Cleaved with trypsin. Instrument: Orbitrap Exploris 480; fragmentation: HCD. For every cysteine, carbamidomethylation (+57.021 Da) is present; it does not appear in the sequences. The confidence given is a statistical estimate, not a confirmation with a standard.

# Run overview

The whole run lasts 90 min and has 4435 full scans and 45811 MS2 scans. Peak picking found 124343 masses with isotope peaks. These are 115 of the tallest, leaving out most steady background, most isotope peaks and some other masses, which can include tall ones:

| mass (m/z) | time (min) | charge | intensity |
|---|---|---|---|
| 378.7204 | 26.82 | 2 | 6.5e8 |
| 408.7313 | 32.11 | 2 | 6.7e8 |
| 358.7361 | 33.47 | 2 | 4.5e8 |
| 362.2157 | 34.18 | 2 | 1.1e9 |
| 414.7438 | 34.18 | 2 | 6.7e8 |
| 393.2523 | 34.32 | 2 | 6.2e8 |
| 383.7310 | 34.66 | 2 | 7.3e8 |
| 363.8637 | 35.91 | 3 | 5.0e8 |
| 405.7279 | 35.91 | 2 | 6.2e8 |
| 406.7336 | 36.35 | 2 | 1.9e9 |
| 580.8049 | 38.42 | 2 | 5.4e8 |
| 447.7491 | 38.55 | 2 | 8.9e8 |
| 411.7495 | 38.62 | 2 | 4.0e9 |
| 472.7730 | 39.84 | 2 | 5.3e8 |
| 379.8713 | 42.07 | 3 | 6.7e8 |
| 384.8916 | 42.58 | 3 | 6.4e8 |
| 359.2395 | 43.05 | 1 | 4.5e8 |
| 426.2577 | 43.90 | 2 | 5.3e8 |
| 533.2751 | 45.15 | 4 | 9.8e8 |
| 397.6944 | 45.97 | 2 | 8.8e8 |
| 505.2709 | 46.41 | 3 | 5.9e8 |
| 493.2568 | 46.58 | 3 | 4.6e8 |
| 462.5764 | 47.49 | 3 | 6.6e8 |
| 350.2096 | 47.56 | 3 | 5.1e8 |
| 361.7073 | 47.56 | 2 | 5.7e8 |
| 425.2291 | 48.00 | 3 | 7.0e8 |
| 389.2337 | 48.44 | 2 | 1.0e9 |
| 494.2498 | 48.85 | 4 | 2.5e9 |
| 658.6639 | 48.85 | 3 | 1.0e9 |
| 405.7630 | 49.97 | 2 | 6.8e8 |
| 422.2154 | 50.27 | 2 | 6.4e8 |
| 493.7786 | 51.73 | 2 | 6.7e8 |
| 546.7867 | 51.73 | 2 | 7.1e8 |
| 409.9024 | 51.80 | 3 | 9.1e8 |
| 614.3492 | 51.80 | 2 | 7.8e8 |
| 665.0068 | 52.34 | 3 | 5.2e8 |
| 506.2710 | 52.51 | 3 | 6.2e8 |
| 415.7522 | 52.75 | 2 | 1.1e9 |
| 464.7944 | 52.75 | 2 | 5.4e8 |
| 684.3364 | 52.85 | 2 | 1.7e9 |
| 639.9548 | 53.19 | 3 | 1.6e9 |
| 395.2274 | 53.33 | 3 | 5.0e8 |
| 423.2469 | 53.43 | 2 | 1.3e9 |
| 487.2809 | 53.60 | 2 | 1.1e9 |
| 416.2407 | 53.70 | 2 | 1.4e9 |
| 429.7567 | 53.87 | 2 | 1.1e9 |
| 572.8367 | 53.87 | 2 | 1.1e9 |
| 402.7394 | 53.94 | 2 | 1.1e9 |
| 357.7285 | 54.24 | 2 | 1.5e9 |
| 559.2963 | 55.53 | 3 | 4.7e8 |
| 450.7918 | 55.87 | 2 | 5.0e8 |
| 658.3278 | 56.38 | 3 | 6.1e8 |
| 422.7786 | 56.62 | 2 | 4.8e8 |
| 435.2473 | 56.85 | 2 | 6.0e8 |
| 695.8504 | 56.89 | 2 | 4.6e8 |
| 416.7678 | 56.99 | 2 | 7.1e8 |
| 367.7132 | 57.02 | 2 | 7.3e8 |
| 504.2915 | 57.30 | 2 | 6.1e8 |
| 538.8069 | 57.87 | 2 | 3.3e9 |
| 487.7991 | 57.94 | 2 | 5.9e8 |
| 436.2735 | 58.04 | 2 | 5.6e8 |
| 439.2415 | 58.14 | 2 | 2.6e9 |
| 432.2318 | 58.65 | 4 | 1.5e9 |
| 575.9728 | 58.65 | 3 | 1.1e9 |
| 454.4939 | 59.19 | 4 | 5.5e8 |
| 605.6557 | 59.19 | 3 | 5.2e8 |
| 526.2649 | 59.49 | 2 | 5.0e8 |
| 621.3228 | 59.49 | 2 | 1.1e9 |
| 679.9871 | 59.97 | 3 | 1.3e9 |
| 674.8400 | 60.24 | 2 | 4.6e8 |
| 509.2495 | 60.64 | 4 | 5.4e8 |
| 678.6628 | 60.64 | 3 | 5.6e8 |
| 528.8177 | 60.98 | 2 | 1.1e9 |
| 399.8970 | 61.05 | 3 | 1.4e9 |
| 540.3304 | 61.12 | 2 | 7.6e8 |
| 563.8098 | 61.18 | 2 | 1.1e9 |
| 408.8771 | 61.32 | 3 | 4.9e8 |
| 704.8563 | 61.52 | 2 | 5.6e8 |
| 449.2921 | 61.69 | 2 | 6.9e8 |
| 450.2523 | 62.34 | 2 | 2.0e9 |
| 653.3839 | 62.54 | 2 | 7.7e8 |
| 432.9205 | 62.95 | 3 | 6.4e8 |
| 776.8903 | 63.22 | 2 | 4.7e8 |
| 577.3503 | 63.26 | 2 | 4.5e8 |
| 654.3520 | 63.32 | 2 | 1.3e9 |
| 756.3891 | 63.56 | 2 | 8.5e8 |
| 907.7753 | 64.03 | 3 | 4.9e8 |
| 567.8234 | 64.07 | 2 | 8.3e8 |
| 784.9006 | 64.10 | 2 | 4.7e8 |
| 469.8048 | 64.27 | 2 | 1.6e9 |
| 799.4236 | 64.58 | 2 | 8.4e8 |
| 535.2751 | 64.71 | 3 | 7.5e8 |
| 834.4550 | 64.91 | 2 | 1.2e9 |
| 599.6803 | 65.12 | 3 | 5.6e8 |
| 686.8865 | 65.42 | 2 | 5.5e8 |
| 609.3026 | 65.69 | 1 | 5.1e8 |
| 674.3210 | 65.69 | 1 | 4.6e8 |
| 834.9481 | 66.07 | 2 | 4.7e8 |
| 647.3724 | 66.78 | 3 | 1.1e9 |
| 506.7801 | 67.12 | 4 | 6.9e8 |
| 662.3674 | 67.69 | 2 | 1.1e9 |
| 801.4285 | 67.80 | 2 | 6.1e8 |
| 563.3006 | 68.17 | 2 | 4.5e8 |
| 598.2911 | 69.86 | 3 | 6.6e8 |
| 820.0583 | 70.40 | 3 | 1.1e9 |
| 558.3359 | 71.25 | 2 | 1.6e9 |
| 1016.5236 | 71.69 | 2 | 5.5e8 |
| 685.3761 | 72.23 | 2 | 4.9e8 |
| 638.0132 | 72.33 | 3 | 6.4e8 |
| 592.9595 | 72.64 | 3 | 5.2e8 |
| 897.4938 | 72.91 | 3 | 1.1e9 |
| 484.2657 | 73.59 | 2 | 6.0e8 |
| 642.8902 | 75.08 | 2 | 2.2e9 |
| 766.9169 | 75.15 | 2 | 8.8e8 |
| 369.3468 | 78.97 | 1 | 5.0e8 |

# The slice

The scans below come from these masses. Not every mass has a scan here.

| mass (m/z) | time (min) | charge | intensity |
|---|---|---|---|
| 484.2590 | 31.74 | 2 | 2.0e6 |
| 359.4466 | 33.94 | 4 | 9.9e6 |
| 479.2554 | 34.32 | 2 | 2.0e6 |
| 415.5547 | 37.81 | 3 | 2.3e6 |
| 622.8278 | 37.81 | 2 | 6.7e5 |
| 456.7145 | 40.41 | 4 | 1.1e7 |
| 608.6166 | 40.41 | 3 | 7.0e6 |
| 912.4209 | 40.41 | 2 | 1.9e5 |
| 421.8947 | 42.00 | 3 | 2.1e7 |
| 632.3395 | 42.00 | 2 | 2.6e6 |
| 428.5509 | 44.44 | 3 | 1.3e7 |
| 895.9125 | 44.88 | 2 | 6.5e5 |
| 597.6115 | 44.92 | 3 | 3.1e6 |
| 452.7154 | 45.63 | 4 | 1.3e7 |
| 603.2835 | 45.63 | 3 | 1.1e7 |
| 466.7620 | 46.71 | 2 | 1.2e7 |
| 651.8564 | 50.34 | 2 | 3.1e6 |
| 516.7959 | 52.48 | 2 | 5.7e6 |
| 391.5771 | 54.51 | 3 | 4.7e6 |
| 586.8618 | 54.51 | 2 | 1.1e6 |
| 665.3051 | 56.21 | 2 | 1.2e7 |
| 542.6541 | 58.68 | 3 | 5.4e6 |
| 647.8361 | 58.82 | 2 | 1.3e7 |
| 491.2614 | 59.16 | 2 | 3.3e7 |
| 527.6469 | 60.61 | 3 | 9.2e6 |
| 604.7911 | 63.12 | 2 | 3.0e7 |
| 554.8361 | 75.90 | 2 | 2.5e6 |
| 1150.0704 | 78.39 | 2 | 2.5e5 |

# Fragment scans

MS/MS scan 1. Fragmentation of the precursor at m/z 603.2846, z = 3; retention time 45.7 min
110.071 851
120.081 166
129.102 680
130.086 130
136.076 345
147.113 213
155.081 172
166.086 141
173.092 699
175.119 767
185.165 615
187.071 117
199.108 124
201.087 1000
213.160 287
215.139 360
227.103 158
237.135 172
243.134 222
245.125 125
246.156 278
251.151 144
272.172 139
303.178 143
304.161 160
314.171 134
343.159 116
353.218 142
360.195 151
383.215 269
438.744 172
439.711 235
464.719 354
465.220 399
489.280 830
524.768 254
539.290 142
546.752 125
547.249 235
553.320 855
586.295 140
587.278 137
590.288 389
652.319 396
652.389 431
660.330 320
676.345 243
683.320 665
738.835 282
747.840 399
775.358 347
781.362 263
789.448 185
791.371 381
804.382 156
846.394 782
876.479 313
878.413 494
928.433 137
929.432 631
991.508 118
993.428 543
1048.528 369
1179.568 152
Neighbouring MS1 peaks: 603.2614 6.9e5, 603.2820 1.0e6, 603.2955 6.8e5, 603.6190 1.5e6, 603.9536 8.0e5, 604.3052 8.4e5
What it could be: {"AEIEGEMGDSHVGLHAR": 0.99}
Peak assignments:
175.119	y1
246.156	y2
383.215	y3
553.320	y5
652.389	y6
789.448	y7
876.479	y8
438.744	y8^2+
991.508	y9
1048.528	y10
524.768	y10^2+
1179.568	y11
590.288	y11^2+
683.320	y13^2+
747.840	y14^2+
804.382	y15^2+
201.087	b2
314.171	b3
738.835	y14-H2O^2+
173.092	a2
187.071	EG internal
215.139	EI-CO internal
237.135	HV internal
243.134	EI internal
251.151	LH internal
110.071	imm. H

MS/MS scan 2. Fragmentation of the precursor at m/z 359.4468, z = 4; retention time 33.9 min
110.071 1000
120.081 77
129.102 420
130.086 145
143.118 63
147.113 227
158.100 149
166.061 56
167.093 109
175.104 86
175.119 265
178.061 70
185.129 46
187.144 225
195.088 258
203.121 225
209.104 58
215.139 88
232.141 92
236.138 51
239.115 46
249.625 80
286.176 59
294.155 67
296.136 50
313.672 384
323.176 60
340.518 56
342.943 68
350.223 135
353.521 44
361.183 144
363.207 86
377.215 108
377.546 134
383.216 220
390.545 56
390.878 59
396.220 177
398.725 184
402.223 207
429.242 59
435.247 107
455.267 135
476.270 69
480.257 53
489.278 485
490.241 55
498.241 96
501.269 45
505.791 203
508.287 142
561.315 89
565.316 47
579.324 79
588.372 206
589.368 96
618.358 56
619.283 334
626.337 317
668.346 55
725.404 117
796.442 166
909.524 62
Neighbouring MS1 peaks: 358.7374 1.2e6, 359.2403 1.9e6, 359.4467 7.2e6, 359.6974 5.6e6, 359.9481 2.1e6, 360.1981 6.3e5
What it could be: {"MVGHTIAVHEGRK": 0.99}
Peak assignments:
147.113	y1
489.278	y4
626.337	y5
313.672	y5^2+
725.404	y6
363.207	y6^2+
796.442	y7
398.725	y7^2+
909.524	y8
455.267	y8^2+
505.791	y9^2+
383.216	y10^3+
402.223	y11^3+
435.247	y12^3+
129.102	y1-H2O
130.086	y1-NH3
236.138	y4-H2O^2+
565.316	y10-H2O^2+
396.220	b8-H2O^2+
203.121	a2
167.093	GH-CO internal
185.129	IA internal
187.144	TI-CO internal
195.088	GH internal
215.139	TI internal
239.115	HT internal
286.176	TIA internal
294.155	VGH internal
296.136	GHT internal
110.071	imm. H

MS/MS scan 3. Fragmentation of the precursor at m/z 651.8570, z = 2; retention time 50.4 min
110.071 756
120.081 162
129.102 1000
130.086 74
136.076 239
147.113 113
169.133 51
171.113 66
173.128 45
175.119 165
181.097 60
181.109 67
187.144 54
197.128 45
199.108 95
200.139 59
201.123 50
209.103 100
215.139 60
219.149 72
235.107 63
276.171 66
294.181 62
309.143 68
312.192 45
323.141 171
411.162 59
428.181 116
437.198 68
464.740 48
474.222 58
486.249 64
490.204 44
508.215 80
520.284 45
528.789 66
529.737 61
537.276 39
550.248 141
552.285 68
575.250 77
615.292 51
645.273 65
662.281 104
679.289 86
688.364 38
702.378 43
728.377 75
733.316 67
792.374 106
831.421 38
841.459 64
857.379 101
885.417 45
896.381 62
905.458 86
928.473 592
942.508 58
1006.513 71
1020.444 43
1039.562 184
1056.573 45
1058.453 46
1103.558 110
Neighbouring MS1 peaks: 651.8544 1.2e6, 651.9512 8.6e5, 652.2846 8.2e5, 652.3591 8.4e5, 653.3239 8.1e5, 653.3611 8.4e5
What it could be: none found

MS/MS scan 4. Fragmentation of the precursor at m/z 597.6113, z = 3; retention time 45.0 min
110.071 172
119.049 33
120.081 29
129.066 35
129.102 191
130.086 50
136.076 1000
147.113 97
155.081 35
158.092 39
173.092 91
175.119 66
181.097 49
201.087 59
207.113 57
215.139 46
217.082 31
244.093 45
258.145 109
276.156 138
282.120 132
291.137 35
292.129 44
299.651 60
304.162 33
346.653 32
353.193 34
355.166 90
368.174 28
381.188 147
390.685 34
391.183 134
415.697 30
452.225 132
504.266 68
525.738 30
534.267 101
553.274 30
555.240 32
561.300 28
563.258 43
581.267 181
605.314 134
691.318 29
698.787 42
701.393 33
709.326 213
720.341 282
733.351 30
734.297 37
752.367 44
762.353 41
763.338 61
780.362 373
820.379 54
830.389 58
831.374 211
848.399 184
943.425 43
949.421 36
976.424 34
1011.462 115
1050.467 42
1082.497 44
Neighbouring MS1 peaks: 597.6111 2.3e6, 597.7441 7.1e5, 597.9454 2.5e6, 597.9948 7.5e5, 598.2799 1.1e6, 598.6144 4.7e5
What it could be: {"SGHVAEQAYQDTLDEK": 0.99}
Peak assignments:
147.113	y1
276.156	y2
391.183	y3
504.266	y4
605.314	y5
720.341	y6
848.399	y7
1011.462	y8
1082.497	y9
282.120	b3
381.188	b4
452.225	b5
581.267	b6
291.137	b6^2+
709.326	b7
355.166	b7^2+
780.362	b8
390.685	b8^2+
943.425	b9
129.102	y1-H2O
130.086	y1-NH3
258.145	y2-H2O
830.389	y7-H2O
831.374	y7-NH3
415.697	y7-H2O^2+
563.258	b6-H2O
691.318	b7-H2O
346.653	b7-NH3^2+
762.353	b8-H2O
763.338	b8-NH3
353.193	a4
553.274	a6
752.367	a8
173.092	AE-CO internal
201.087	AE internal
215.139	TL internal
217.082	DT internal
244.093	QD internal
292.129	YQ internal
110.071	imm. H
136.076	imm. Y

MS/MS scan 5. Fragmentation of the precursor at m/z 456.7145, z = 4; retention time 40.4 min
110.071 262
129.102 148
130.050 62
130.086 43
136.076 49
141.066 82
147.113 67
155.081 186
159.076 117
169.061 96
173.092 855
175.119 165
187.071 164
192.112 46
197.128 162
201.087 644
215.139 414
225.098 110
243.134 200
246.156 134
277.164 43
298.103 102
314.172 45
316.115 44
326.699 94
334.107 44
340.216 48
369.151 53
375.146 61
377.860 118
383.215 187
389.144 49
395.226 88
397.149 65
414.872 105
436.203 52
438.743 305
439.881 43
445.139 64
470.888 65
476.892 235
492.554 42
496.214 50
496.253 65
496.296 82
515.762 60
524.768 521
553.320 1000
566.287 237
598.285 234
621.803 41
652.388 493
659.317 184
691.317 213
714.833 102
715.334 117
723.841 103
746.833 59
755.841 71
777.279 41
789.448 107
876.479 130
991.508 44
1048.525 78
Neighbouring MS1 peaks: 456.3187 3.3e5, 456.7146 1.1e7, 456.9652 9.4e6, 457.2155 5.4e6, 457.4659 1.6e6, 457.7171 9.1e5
Compared with scan 1, the neutral mass is about 16.00 Da heavier. Recurring here: scan 1's y5, y6, y7, y8, y8^2+, y9, y10 and y10^2+. Shifted by that mass, divided by the ion's charge: that scan's y11^2+ to 598.285, y13^2+ to 691.317, y14^2+ to 755.841.
What it could be: {"AEIEGEM[Oxidation]GDSHVGLHAR": 0.99}
Peak assignments:
175.119	y1
246.156	y2
383.215	y3
192.112	y3^2+
496.296	y4
553.320	y5
277.164	y5^2+
652.388	y6
326.699	y6^2+
789.448	y7
395.226	y7^2+
876.479	y8
438.743	y8^2+
991.508	y9
496.253	y9^2+
1048.525	y10
524.768	y10^2+
598.285	y11^2+
691.317	y13^2+
755.841	y14^2+
201.087	b2
314.172	b3
515.762	y10-H2O^2+
566.287	y11-CH4SO^2+
659.317	y13-CH4SO^2+
723.841	y14-CH4SO^2+
746.833	y14-H2O^2+
173.092	a2
159.076	EG-CO internal
169.061	EG-H2O internal
187.071	EG internal
215.139	EI-CO internal
225.098	SH internal
243.134	EI internal
298.103	EGE-H2O internal
316.115	EGE internal
334.107	GEM[Oxidation] internal
397.149	GDSH internal
110.071	imm. H

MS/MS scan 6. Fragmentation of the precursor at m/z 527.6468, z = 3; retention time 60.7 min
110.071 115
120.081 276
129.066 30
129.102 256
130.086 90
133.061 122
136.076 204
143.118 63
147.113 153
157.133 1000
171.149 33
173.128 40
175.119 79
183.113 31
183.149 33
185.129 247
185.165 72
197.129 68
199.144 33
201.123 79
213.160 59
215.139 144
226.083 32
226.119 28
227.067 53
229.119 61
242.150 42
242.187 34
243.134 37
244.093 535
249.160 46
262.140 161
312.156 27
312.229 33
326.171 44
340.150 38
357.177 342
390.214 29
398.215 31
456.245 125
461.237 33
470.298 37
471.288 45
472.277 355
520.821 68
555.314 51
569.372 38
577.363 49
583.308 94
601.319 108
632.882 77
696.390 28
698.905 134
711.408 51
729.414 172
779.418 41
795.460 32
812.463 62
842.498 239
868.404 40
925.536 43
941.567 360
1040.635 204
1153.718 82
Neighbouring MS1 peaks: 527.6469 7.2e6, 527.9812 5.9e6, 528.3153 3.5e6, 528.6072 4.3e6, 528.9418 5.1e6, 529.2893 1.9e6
What it could be: {"ALDQLVVLKEPIDK": 0.99}
Peak assignments:
147.113	y1
262.140	y2
472.277	y4
601.319	y5
729.414	y6
842.498	y7
941.567	y8
471.288	y8^2+
1040.635	y9
520.821	y9^2+
1153.718	y10
577.363	y10^2+
698.905	y12^2+
185.129	b2
129.102	y1-H2O
130.086	y1-NH3
583.308	y5-H2O
711.408	y6-H2O
632.882	y11-NH3^2+
157.133	a2
171.149	VV-CO internal
185.165	LV-CO internal
199.144	VV internal
201.123	LD-CO internal
213.160	LV internal
229.119	LD internal
242.150	QL internal
242.187	LK internal
244.093	DQ internal
312.229	LVV internal
326.171	PID internal
357.177	LDQ internal
456.245	DQLV internal
470.298	VLKE internal

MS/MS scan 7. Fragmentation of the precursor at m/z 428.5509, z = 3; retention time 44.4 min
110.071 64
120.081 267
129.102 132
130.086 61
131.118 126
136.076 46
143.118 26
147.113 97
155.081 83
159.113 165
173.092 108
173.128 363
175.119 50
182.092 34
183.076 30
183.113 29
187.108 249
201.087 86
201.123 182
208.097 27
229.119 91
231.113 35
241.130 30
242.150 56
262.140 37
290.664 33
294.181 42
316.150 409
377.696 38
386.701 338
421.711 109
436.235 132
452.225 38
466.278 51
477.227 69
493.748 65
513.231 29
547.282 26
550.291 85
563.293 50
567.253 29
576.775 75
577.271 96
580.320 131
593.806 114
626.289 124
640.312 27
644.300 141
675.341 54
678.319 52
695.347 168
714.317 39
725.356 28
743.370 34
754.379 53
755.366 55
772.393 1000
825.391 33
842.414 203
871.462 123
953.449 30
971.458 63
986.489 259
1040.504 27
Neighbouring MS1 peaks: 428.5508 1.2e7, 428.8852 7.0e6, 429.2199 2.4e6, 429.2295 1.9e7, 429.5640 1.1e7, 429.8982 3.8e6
What it could be: {"LQAEFDNYRK": 0.99}
Peak assignments:
147.113	y1
466.278	y3
580.320	y4
290.664	y4^2+
695.347	y5
842.414	y6
421.711	y6^2+
971.458	y7
242.150	b2
129.102	y1-H2O
130.086	y1-NH3
563.293	y4-NH3
678.319	y5-NH3
825.391	y6-NH3
953.449	y7-H2O
477.227	y7-H2O^2+
576.775	y9-H2O^2+
577.271	y9-NH3^2+
120.081	imm. F
136.076	imm. Y
Apparently also in the isolation window: VSLDVPQREDK (3+, m/z 429.23): b2 187.108, y2 262.140, y4 547.282, y5 675.341, y6 772.393, y7 871.462, y8 986.489

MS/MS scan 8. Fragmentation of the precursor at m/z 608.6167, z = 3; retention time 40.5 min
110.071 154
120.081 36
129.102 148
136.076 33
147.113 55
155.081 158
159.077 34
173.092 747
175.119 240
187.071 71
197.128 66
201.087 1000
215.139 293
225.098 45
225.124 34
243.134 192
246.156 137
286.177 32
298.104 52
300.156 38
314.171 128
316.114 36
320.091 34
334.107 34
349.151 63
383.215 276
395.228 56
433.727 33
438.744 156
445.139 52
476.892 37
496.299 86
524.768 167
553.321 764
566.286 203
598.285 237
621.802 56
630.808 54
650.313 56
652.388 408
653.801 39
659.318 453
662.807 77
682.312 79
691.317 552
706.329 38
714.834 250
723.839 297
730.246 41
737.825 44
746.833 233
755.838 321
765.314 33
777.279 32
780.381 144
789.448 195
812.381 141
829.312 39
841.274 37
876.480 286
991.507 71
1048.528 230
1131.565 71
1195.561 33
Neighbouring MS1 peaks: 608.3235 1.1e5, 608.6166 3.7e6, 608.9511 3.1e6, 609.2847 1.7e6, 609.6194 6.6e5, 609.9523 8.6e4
Same neutral mass as scan 5, at another charge and at about the same time. Recurring here: that scan's y8, y8^2+, y9, y10, y10^2+, y11^2+, y13^2+ and y14^2+.
What it could be: {"AEIEGEM[Oxidation]GDSHVGLHAR": 0.99}
Peak assignments:
175.119	y1
246.156	y2
383.215	y3
496.299	y4
553.321	y5
652.388	y6
789.448	y7
395.228	y7^2+
876.480	y8
438.744	y8^2+
991.507	y9
1048.528	y10
524.768	y10^2+
1195.561	y11
598.285	y11^2+
662.807	y12^2+
691.317	y13^2+
755.838	y14^2+
812.381	y15^2+
201.087	b2
314.171	b3
1131.565	y11-CH4SO
566.286	y11-CH4SO^2+
630.808	y12-CH4SO^2+
653.801	y12-H2O^2+
659.318	y13-CH4SO^2+
682.312	y13-H2O^2+
723.839	y14-CH4SO^2+
746.833	y14-H2O^2+
780.381	y15-CH4SO^2+
173.092	a2
286.177	a3
159.077	EG-CO internal
187.071	EG internal
215.139	EI-CO internal
225.098	SH internal
225.124	EI-H2O internal
243.134	EI internal
298.104	EGE-H2O internal
300.156	IEG internal
316.114	EGE internal
320.091	M[Oxidation]GD internal
334.107	GEM[Oxidation] internal
110.071	imm. H

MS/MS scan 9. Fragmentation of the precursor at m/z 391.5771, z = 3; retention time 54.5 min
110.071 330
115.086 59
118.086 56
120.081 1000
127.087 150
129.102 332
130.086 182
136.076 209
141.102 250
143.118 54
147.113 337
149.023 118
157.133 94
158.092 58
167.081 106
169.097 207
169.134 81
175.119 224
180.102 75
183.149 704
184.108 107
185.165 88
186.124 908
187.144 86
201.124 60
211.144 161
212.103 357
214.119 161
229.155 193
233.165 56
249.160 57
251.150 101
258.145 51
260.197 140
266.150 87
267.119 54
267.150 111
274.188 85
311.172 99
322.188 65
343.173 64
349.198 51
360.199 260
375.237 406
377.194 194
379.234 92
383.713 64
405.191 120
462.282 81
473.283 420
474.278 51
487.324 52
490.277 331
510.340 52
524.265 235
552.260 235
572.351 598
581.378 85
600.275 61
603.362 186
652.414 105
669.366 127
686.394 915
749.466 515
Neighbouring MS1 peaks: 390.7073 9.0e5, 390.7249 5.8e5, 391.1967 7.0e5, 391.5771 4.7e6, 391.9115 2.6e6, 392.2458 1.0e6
What it could be: {"NVPLPAAHIIK": 0.99}
Peak assignments:
147.113	y1
260.197	y2
187.144	y3^2+
510.340	y4
581.378	y5
652.414	y6
749.466	y7
375.237	y7^2+
214.119	b2
311.172	b3
129.102	y1-H2O
130.086	y1-NH3
186.124	a2
322.188	AHI internal
377.194	PAAH internal
379.234	PLPA internal
490.277	PAAHI internal
603.362	PAAHII internal
110.071	imm. H

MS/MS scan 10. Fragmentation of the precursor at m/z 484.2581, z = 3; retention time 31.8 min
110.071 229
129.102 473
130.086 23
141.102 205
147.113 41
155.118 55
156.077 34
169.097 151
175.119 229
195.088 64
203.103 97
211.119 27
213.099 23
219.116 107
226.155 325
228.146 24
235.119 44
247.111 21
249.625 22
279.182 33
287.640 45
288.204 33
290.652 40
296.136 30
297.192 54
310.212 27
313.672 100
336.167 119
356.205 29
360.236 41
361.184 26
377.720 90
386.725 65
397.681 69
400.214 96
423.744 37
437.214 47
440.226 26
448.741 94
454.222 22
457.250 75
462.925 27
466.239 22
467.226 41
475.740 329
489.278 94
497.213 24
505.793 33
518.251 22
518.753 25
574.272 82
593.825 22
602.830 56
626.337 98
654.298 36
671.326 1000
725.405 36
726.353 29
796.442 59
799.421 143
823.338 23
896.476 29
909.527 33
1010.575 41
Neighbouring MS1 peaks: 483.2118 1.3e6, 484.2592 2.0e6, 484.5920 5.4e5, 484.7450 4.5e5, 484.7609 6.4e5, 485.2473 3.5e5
Compared with scan 2, this peptide measures about 15.99 Da heavier. Shared peaks include scan 2's y1, y4, y5, y5^2+, y6, y7, y8 and y9^2+.
What it could be: {"M[Oxidation]VGHTIAVHEGRK": 0.99}
Peak assignments:
147.113	y1
360.236	y3
489.278	y4
626.337	y5
313.672	y5^2+
725.405	y6
796.442	y7
909.527	y8
1010.575	y9
505.793	y9^2+
602.830	y11^2+
247.111	b2
726.353	b7
129.102	y1-H2O
130.086	y1-NH3
593.825	y11-H2O^2+
219.116	a2
462.925	precursor-CH4SO^3+
110.071	imm. H

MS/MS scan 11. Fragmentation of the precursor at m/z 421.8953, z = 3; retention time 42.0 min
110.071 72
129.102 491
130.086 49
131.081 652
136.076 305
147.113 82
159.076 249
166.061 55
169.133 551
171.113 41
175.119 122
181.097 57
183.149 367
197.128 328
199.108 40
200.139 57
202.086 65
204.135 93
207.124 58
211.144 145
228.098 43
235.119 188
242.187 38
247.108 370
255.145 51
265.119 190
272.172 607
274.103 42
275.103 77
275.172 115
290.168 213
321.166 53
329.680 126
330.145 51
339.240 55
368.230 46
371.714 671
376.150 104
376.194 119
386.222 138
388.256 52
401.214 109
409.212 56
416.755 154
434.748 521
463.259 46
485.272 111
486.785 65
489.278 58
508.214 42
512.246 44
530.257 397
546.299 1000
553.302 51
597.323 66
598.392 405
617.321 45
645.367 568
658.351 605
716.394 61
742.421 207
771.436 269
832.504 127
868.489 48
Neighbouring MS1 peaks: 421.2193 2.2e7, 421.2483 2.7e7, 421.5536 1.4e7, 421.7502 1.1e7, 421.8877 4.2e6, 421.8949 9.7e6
What it could be: {"SADGTPHPIIAGK": 0.99}
Peak assignments:
147.113	y1
204.135	y2
275.172	y3
388.256	y4
598.392	y6
368.230	y7^2+
832.504	y8
416.755	y8^2+
553.302	y11^2+
159.076	b2
274.103	b3
129.102	y1-H2O
130.086	y1-NH3
486.785	y10-H2O^2+
131.081	a2
110.071	imm. H

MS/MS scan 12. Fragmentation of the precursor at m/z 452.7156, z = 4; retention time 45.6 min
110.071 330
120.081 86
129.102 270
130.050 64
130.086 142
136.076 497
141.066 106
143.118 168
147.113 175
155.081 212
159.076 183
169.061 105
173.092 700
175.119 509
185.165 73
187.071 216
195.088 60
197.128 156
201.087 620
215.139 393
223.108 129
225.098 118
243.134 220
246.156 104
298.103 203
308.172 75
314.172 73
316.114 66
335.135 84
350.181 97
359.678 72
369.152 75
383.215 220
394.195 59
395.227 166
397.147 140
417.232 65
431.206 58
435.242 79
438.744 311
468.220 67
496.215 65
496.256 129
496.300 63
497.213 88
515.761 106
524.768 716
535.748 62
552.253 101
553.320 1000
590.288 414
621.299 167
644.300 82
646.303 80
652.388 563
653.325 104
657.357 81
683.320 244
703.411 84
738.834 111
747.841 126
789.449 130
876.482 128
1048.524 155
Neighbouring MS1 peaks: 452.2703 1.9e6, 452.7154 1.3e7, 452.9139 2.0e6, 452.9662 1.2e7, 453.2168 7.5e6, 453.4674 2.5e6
The same neutral mass as scan 1, at another charge and at about the same time. Recurring here: scan 1's y7, y8, y8^2+, y10, y10^2+, y11^2+, y13^2+ and y14^2+.
What it could be: {"AEIEGEMGDSHVGLHAR": 0.99}
Peak assignments:
175.119	y1
246.156	y2
383.215	y3
496.300	y4
553.320	y5
652.388	y6
789.449	y7
395.227	y7^2+
876.482	y8
438.744	y8^2+
496.256	y9^2+
1048.524	y10
524.768	y10^2+
350.181	y10^3+
590.288	y11^2+
683.320	y13^2+
747.841	y14^2+
201.087	b2
314.172	b3
515.761	y10-H2O^2+
738.834	y14-H2O^2+
173.092	a2
159.076	EG-CO internal
169.061	EG-H2O internal
187.071	EG internal
215.139	EI-CO internal
225.098	SH internal
243.134	EI internal
298.103	EGE-H2O internal
308.172	GLH internal
316.114	EGE internal
397.147	GDSH internal
110.071	imm. H

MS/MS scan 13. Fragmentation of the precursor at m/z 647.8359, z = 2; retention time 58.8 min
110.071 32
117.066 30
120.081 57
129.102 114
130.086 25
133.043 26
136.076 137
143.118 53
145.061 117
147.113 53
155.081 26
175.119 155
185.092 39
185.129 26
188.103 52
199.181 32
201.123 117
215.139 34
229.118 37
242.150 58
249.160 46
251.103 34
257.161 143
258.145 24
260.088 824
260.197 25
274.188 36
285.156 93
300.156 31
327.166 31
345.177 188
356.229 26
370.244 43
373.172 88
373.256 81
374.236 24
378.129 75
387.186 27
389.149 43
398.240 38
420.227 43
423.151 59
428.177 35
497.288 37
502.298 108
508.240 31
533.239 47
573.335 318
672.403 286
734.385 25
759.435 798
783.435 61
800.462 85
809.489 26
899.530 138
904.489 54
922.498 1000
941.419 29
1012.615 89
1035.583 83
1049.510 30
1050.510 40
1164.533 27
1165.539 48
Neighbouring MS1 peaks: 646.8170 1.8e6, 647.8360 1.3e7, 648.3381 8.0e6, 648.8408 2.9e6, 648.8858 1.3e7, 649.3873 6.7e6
What it could be: {"SGDIYSVAEVVR": 0.99}
Peak assignments:
175.119	y1
274.188	y2
373.256	y3
502.298	y4
573.335	y5
672.403	y6
759.435	y7
922.498	y8
1035.583	y9
145.061	b2
260.088	b3
373.172	b4
257.161	y2-NH3
356.229	y3-NH3
904.489	y8-H2O
117.066	a2
345.177	a4
201.123	DI-CO internal
229.118	DI internal
251.103	YS internal
258.145	SVA internal
300.156	VAE internal
387.186	SVAE internal
136.076	imm. Y

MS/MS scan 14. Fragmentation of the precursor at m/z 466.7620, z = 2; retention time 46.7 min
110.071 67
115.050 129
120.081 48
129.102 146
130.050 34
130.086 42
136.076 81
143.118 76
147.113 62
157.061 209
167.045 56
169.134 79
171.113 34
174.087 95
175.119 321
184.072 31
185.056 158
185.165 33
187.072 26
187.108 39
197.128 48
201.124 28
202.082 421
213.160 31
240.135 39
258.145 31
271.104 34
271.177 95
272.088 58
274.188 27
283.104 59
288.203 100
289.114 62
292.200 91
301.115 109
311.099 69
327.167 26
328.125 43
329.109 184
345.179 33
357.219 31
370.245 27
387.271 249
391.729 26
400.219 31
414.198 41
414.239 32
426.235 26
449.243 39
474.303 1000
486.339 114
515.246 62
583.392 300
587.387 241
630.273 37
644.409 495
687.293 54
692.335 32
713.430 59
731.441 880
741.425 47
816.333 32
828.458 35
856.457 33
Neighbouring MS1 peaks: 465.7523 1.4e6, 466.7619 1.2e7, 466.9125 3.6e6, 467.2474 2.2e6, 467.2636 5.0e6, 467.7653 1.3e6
What it could be: {"SNSGISVIR": 0.99}
Peak assignments:
175.119	y1
288.203	y2
387.271	y3
474.303	y4
587.387	y5
644.409	y6
731.441	y7
202.082	b2
289.114	b3
271.177	y2-NH3
370.245	y3-NH3
713.430	y7-H2O
357.219	y7-H2O^2+
828.458	y8-NH3
414.239	y8-H2O^2+
184.072	b2-H2O
185.056	b2-NH3
271.104	b3-H2O
272.088	b3-NH3
328.125	b4-H2O
329.109	b4-NH3
174.087	a2
143.118	GI-CO internal
171.113	GI internal
185.165	VI-CO internal
187.108	SV internal
201.124	IS internal
213.160	VI internal
240.135	SGI-H2O internal
258.145	SGI internal
345.179	SGIS internal

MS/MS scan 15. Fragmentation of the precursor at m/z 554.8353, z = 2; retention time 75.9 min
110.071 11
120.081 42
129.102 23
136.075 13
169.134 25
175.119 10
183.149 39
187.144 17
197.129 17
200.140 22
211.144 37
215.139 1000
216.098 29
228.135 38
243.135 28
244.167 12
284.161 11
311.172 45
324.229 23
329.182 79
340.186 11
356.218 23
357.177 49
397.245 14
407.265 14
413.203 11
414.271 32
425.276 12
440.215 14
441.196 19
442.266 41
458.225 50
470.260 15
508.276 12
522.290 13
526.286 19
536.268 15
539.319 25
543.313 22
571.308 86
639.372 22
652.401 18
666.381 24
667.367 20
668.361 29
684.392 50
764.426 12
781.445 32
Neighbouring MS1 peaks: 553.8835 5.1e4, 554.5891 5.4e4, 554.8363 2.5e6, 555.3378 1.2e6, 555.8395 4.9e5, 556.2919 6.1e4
What it could be: {"LTNIEIPIPV": 0.99}
Peak assignments:
425.276	y4
215.139	b2
329.182	b3
442.266	b4
571.308	b5
684.392	b6
781.445	b7
407.265	y4-H2O
197.129	b2-H2O
311.172	b3-H2O
666.381	b6-H2O
667.367	b6-NH3
764.426	b7-NH3
187.144	a2
414.271	a4
543.313	a5
183.149	IP-CO internal
200.140	NI-CO internal
211.144	IP internal
216.098	TN internal
228.135	NI internal
243.135	IE internal
324.229	IPI internal
340.186	EIP internal
356.218	IEI internal
357.177	NIE internal
458.225	TNIE internal
470.260	NIEI internal

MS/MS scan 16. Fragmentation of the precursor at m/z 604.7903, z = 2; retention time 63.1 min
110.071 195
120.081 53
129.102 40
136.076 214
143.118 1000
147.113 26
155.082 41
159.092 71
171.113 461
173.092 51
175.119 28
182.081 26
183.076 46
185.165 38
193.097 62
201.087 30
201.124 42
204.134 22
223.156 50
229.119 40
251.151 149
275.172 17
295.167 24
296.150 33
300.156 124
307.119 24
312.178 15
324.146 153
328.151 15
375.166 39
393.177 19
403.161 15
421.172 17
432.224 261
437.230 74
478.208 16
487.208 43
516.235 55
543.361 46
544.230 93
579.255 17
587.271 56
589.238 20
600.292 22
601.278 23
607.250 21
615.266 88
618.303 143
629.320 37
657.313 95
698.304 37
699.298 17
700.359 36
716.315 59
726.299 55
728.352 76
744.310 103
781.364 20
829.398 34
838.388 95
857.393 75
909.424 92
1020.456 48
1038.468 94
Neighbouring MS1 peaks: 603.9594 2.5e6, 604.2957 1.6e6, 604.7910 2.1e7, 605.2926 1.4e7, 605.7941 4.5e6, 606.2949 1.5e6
What it could be: {"AVEAGYWHLY": 0.99}
Peak assignments:
182.081	y1
295.167	y2
432.224	y3
618.303	y4
781.364	y5
838.388	y6
909.424	y7
1038.468	y8
171.113	b2
300.156	b3
600.292	y4-H2O
1020.456	y8-H2O
143.118	a2
173.092	EA-CO internal
183.076	EA-H2O internal
201.087	EA internal
201.124	VE-CO internal
223.156	HL-CO internal
229.119	VE internal
251.151	HL internal
296.150	WH-CO internal
324.146	WH internal
421.172	EAGY internal
437.230	WHL internal
478.208	AGYW internal
487.208	YWH internal
544.230	GYWH internal
110.071	imm. H
136.076	imm. Y
159.092	imm. W

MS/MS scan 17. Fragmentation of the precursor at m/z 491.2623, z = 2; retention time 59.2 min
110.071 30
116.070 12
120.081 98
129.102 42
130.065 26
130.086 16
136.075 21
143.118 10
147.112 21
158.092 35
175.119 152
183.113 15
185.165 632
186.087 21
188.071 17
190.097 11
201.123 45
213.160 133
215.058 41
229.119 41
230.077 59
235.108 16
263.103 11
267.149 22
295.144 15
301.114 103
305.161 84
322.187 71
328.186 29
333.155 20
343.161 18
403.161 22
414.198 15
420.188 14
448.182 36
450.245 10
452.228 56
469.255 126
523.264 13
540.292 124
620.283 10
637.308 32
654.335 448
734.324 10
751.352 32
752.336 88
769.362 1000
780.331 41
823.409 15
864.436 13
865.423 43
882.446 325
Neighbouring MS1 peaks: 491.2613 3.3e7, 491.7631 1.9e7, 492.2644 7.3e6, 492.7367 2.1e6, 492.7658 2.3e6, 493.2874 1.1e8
What it could be: {"VLDNAFFR": 0.99}
Peak assignments:
175.119	y1
322.187	y2
469.255	y3
540.292	y4
654.335	y5
769.362	y6
882.446	y7
213.160	b2
328.186	b3
158.092	y1-NH3
305.161	y2-NH3
452.228	y3-NH3
523.264	y4-NH3
637.308	y5-NH3
751.352	y6-H2O
752.336	y6-NH3
864.436	y7-H2O
865.423	y7-NH3
185.165	a2
186.087	NA internal
201.123	LD-CO internal
229.119	LD internal
230.077	DN internal
267.149	FF-CO internal
295.144	FF internal
301.114	DNA internal
333.155	NAF internal
343.161	LDN internal
414.198	LDNA internal
448.182	DNAF internal
120.081	imm. F

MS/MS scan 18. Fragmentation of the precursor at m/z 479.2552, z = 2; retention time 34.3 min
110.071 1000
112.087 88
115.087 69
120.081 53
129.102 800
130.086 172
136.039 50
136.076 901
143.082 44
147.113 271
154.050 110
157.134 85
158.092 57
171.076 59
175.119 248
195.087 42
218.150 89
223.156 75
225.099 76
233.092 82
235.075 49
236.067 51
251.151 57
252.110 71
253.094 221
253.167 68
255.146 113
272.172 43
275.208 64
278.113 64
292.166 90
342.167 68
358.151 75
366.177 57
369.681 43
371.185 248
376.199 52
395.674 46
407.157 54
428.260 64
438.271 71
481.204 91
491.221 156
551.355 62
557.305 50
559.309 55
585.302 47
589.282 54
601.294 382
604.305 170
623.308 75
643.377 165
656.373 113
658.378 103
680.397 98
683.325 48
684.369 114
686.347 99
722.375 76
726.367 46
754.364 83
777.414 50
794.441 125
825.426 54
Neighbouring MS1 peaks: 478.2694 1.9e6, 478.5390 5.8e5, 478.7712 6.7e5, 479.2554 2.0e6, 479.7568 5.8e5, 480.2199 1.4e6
What it could be: {"YNEIYKK": 0.99}
Peak assignments:
147.113	y1
275.208	y2
438.271	y3
551.355	y4
680.397	y5
794.441	y6
278.113	b2
407.157	b3
129.102	y1-H2O
130.086	y1-NH3
777.414	y6-NH3
136.076	imm. Y

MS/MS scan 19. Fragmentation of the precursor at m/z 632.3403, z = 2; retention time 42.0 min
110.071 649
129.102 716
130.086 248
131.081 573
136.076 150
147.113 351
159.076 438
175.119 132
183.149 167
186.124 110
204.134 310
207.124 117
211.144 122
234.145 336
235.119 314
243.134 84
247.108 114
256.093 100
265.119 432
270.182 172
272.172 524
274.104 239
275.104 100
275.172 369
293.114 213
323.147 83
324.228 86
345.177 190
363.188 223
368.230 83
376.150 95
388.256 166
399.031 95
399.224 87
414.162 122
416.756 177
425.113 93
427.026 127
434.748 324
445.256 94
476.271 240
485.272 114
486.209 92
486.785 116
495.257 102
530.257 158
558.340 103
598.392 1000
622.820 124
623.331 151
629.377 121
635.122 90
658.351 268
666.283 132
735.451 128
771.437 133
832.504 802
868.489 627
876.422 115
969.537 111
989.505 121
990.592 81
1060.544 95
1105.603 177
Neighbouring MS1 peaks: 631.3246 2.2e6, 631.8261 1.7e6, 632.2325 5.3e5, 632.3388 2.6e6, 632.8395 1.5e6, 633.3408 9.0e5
Same neutral mass as scan 11, in a different charge state and at about the same time. The peaks in common include that scan's y1, y2, y3, y4, y6, y7^2+, y8 and y8^2+.
What it could be: {"SADGTPHPIIAGK": 0.99}
Peak assignments:
147.113	y1
204.134	y2
275.172	y3
388.256	y4
598.392	y6
735.451	y7
368.230	y7^2+
832.504	y8
416.756	y8^2+
1105.603	y11
159.076	b2
274.104	b3
666.283	b7
876.422	b9
989.505	b10
495.257	b10^2+
1060.544	b11
129.102	y1-H2O
130.086	y1-NH3
186.124	y2-H2O
486.785	y10-H2O^2+
256.093	b3-H2O
414.162	b5-H2O
131.081	a2
623.331	precursor-H2O^2+
183.149	PI-CO internal
207.124	PH-CO internal
211.144	PI internal
235.119	PH internal
324.228	PII internal
445.256	PHPI internal
558.340	PHPII internal
629.377	PHPIIA internal
110.071	imm. H

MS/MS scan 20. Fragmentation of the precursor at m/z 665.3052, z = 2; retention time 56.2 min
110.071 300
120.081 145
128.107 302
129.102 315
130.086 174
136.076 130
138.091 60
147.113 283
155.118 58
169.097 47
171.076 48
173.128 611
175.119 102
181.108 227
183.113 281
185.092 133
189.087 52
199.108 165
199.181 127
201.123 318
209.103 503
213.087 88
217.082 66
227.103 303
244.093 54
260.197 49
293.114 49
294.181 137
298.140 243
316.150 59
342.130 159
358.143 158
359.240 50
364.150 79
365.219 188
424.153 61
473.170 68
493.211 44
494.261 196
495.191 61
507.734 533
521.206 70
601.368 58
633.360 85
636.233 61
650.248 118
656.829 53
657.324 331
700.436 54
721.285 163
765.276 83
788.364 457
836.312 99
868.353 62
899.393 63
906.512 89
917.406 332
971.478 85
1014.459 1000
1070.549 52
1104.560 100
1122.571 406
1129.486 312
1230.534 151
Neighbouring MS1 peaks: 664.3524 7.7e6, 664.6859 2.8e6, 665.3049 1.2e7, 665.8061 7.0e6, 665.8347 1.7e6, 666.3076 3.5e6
What it could be: {"VTDPEMYEAFK": 0.99}
Peak assignments:
147.113	y1
294.181	y2
365.219	y3
494.261	y4
657.324	y5
788.364	y6
917.406	y7
1014.459	y8
507.734	y8^2+
1129.486	y9
1230.534	y10
201.123	b2
316.150	b3
129.102	y1-H2O
130.086	y1-NH3
899.393	y7-H2O
183.113	b2-H2O
298.140	b3-H2O
173.128	a2
185.092	DP-CO internal
189.087	TD-CO internal
199.108	PE-CO internal
213.087	DP internal
217.082	TD internal
227.103	PE internal
293.114	YE internal
342.130	DPE internal
358.143	PEM internal
364.150	YEA internal
424.153	EMY internal
473.170	DPEM internal
495.191	MYEA internal
521.206	PEMY internal
650.248	PEMYE internal
721.285	PEMYEA internal
120.081	imm. F
136.076	imm. Y

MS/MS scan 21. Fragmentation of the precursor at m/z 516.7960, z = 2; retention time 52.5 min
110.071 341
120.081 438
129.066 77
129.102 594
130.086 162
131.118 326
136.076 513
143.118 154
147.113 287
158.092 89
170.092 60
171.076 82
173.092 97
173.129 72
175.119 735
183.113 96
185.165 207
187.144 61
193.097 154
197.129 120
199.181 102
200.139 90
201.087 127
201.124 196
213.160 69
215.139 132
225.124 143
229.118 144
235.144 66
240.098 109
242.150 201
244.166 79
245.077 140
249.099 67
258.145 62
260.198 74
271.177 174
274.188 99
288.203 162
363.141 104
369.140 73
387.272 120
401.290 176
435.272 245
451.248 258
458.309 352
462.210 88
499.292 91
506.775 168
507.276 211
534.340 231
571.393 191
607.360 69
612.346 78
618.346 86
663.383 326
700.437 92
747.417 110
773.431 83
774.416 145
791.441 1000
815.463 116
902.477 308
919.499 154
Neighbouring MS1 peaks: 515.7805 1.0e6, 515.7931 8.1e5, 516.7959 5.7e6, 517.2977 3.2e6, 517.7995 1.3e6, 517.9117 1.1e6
What it could be: {"IQQEVFIR": 0.99}
Peak assignments:
175.119	y1
288.203	y2
435.272	y3
534.340	y4
663.383	y5
791.441	y6
919.499	y7
242.150	b2
158.092	y1-NH3
271.177	y2-NH3
773.431	y6-H2O
774.416	y6-NH3
902.477	y7-NH3
451.248	y7-H2O^2+
225.124	b2-NH3
120.081	imm. F

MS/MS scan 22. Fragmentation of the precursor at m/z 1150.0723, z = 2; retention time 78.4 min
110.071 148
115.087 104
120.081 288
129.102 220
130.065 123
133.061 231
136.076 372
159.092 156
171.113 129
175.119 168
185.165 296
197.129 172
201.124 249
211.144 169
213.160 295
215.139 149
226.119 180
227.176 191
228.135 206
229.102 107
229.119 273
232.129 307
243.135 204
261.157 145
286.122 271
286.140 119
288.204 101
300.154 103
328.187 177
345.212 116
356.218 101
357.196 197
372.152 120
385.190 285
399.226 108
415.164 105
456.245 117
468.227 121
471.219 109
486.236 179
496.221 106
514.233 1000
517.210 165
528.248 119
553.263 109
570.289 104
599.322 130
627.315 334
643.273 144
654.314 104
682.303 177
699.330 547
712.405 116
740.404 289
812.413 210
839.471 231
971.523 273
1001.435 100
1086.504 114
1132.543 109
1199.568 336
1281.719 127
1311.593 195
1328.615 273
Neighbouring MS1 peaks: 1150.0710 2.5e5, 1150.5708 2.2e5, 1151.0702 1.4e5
What it could be: {"DIVQNEICNLEPMGVEILVN": 0.99}
Peak assignments:
133.061	y1
232.129	y2
345.212	y3
971.523	y9
229.119	b2
328.187	b3
456.245	b4
570.289	b5
699.330	b6
812.413	b7
1199.568	b10
1328.615	b11
553.263	b5-NH3
682.303	b6-NH3
1311.593	b11-NH3
201.124	a2
286.122	PMG internal
286.140	GVE internal
356.218	EIL internal
372.152	QNE internal
385.190	PMGV internal
399.226	GVEI internal
415.164	EPMG internal
471.219	VQNE internal
514.233	PMGVE internal
517.210	NEIC internal
627.315	PMGVEI internal

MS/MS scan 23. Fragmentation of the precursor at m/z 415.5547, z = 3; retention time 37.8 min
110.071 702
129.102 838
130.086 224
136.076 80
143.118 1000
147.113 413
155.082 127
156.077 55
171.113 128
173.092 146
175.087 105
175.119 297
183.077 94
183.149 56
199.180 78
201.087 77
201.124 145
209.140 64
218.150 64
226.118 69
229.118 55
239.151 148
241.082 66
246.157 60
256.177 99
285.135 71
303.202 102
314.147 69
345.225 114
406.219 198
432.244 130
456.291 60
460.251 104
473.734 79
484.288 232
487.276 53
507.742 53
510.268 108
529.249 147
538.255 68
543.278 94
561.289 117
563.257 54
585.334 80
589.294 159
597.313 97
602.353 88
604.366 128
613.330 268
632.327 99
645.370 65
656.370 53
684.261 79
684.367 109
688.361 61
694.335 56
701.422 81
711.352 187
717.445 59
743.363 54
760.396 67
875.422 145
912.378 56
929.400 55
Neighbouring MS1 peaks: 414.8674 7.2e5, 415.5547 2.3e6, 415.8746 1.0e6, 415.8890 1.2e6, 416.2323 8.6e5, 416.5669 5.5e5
What it could be: {"VRVEEAEEGVK": 0.99}
Peak assignments:
147.113	y1
303.202	y3
432.244	y4
561.289	y5
632.327	y6
256.177	b2
484.288	b4
613.330	b5
684.367	b6
129.102	y1-H2O
130.086	y1-NH3
543.278	y5-H2O
743.363	y7-H2O
239.151	b2-NH3
456.291	a4
585.334	a5
656.370	a6

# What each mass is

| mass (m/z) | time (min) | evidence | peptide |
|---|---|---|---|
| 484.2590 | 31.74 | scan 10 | M[Oxidation]VGHTIAVHEGRK |
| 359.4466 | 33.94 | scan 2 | MVGHTIAVHEGRK |
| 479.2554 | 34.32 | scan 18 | YNEIYKK |
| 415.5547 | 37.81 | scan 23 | VRVEEAEEGVK |
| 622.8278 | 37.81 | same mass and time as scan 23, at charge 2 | VRVEEAEEGVK |
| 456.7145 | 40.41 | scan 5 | AEIEGEM[Oxidation]GDSHVGLHAR |
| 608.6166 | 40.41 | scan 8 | AEIEGEM[Oxidation]GDSHVGLHAR |
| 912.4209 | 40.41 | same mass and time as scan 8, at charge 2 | AEIEGEM[Oxidation]GDSHVGLHAR |
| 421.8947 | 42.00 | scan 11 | SADGTPHPIIAGK |
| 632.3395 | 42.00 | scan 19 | SADGTPHPIIAGK |
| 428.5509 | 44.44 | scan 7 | LQAEFDNYRK |
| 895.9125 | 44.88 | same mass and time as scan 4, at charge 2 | SGHVAEQAYQDTLDEK |
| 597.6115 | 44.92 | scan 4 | SGHVAEQAYQDTLDEK |
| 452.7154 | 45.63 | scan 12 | AEIEGEMGDSHVGLHAR |
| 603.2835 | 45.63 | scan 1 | AEIEGEMGDSHVGLHAR |
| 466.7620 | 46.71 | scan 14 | SNSGISVIR |
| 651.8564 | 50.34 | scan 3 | unknown |
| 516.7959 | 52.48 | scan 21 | IQQEVFIR |
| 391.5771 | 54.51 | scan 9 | NVPLPAAHIIK |
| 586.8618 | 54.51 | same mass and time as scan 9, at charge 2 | NVPLPAAHIIK |
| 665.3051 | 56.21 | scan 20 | VTDPEMYEAFK |
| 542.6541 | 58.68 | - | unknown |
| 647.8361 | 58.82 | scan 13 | SGDIYSVAEVVR |
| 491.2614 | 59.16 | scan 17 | VLDNAFFR |
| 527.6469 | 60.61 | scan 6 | ALDQLVVLKEPIDK |
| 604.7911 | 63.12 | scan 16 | AVEAGYWHLY |
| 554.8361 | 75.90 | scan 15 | LTNIEIPIPV |
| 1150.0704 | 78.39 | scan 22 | DIVQNEICNLEPMGVEILVN |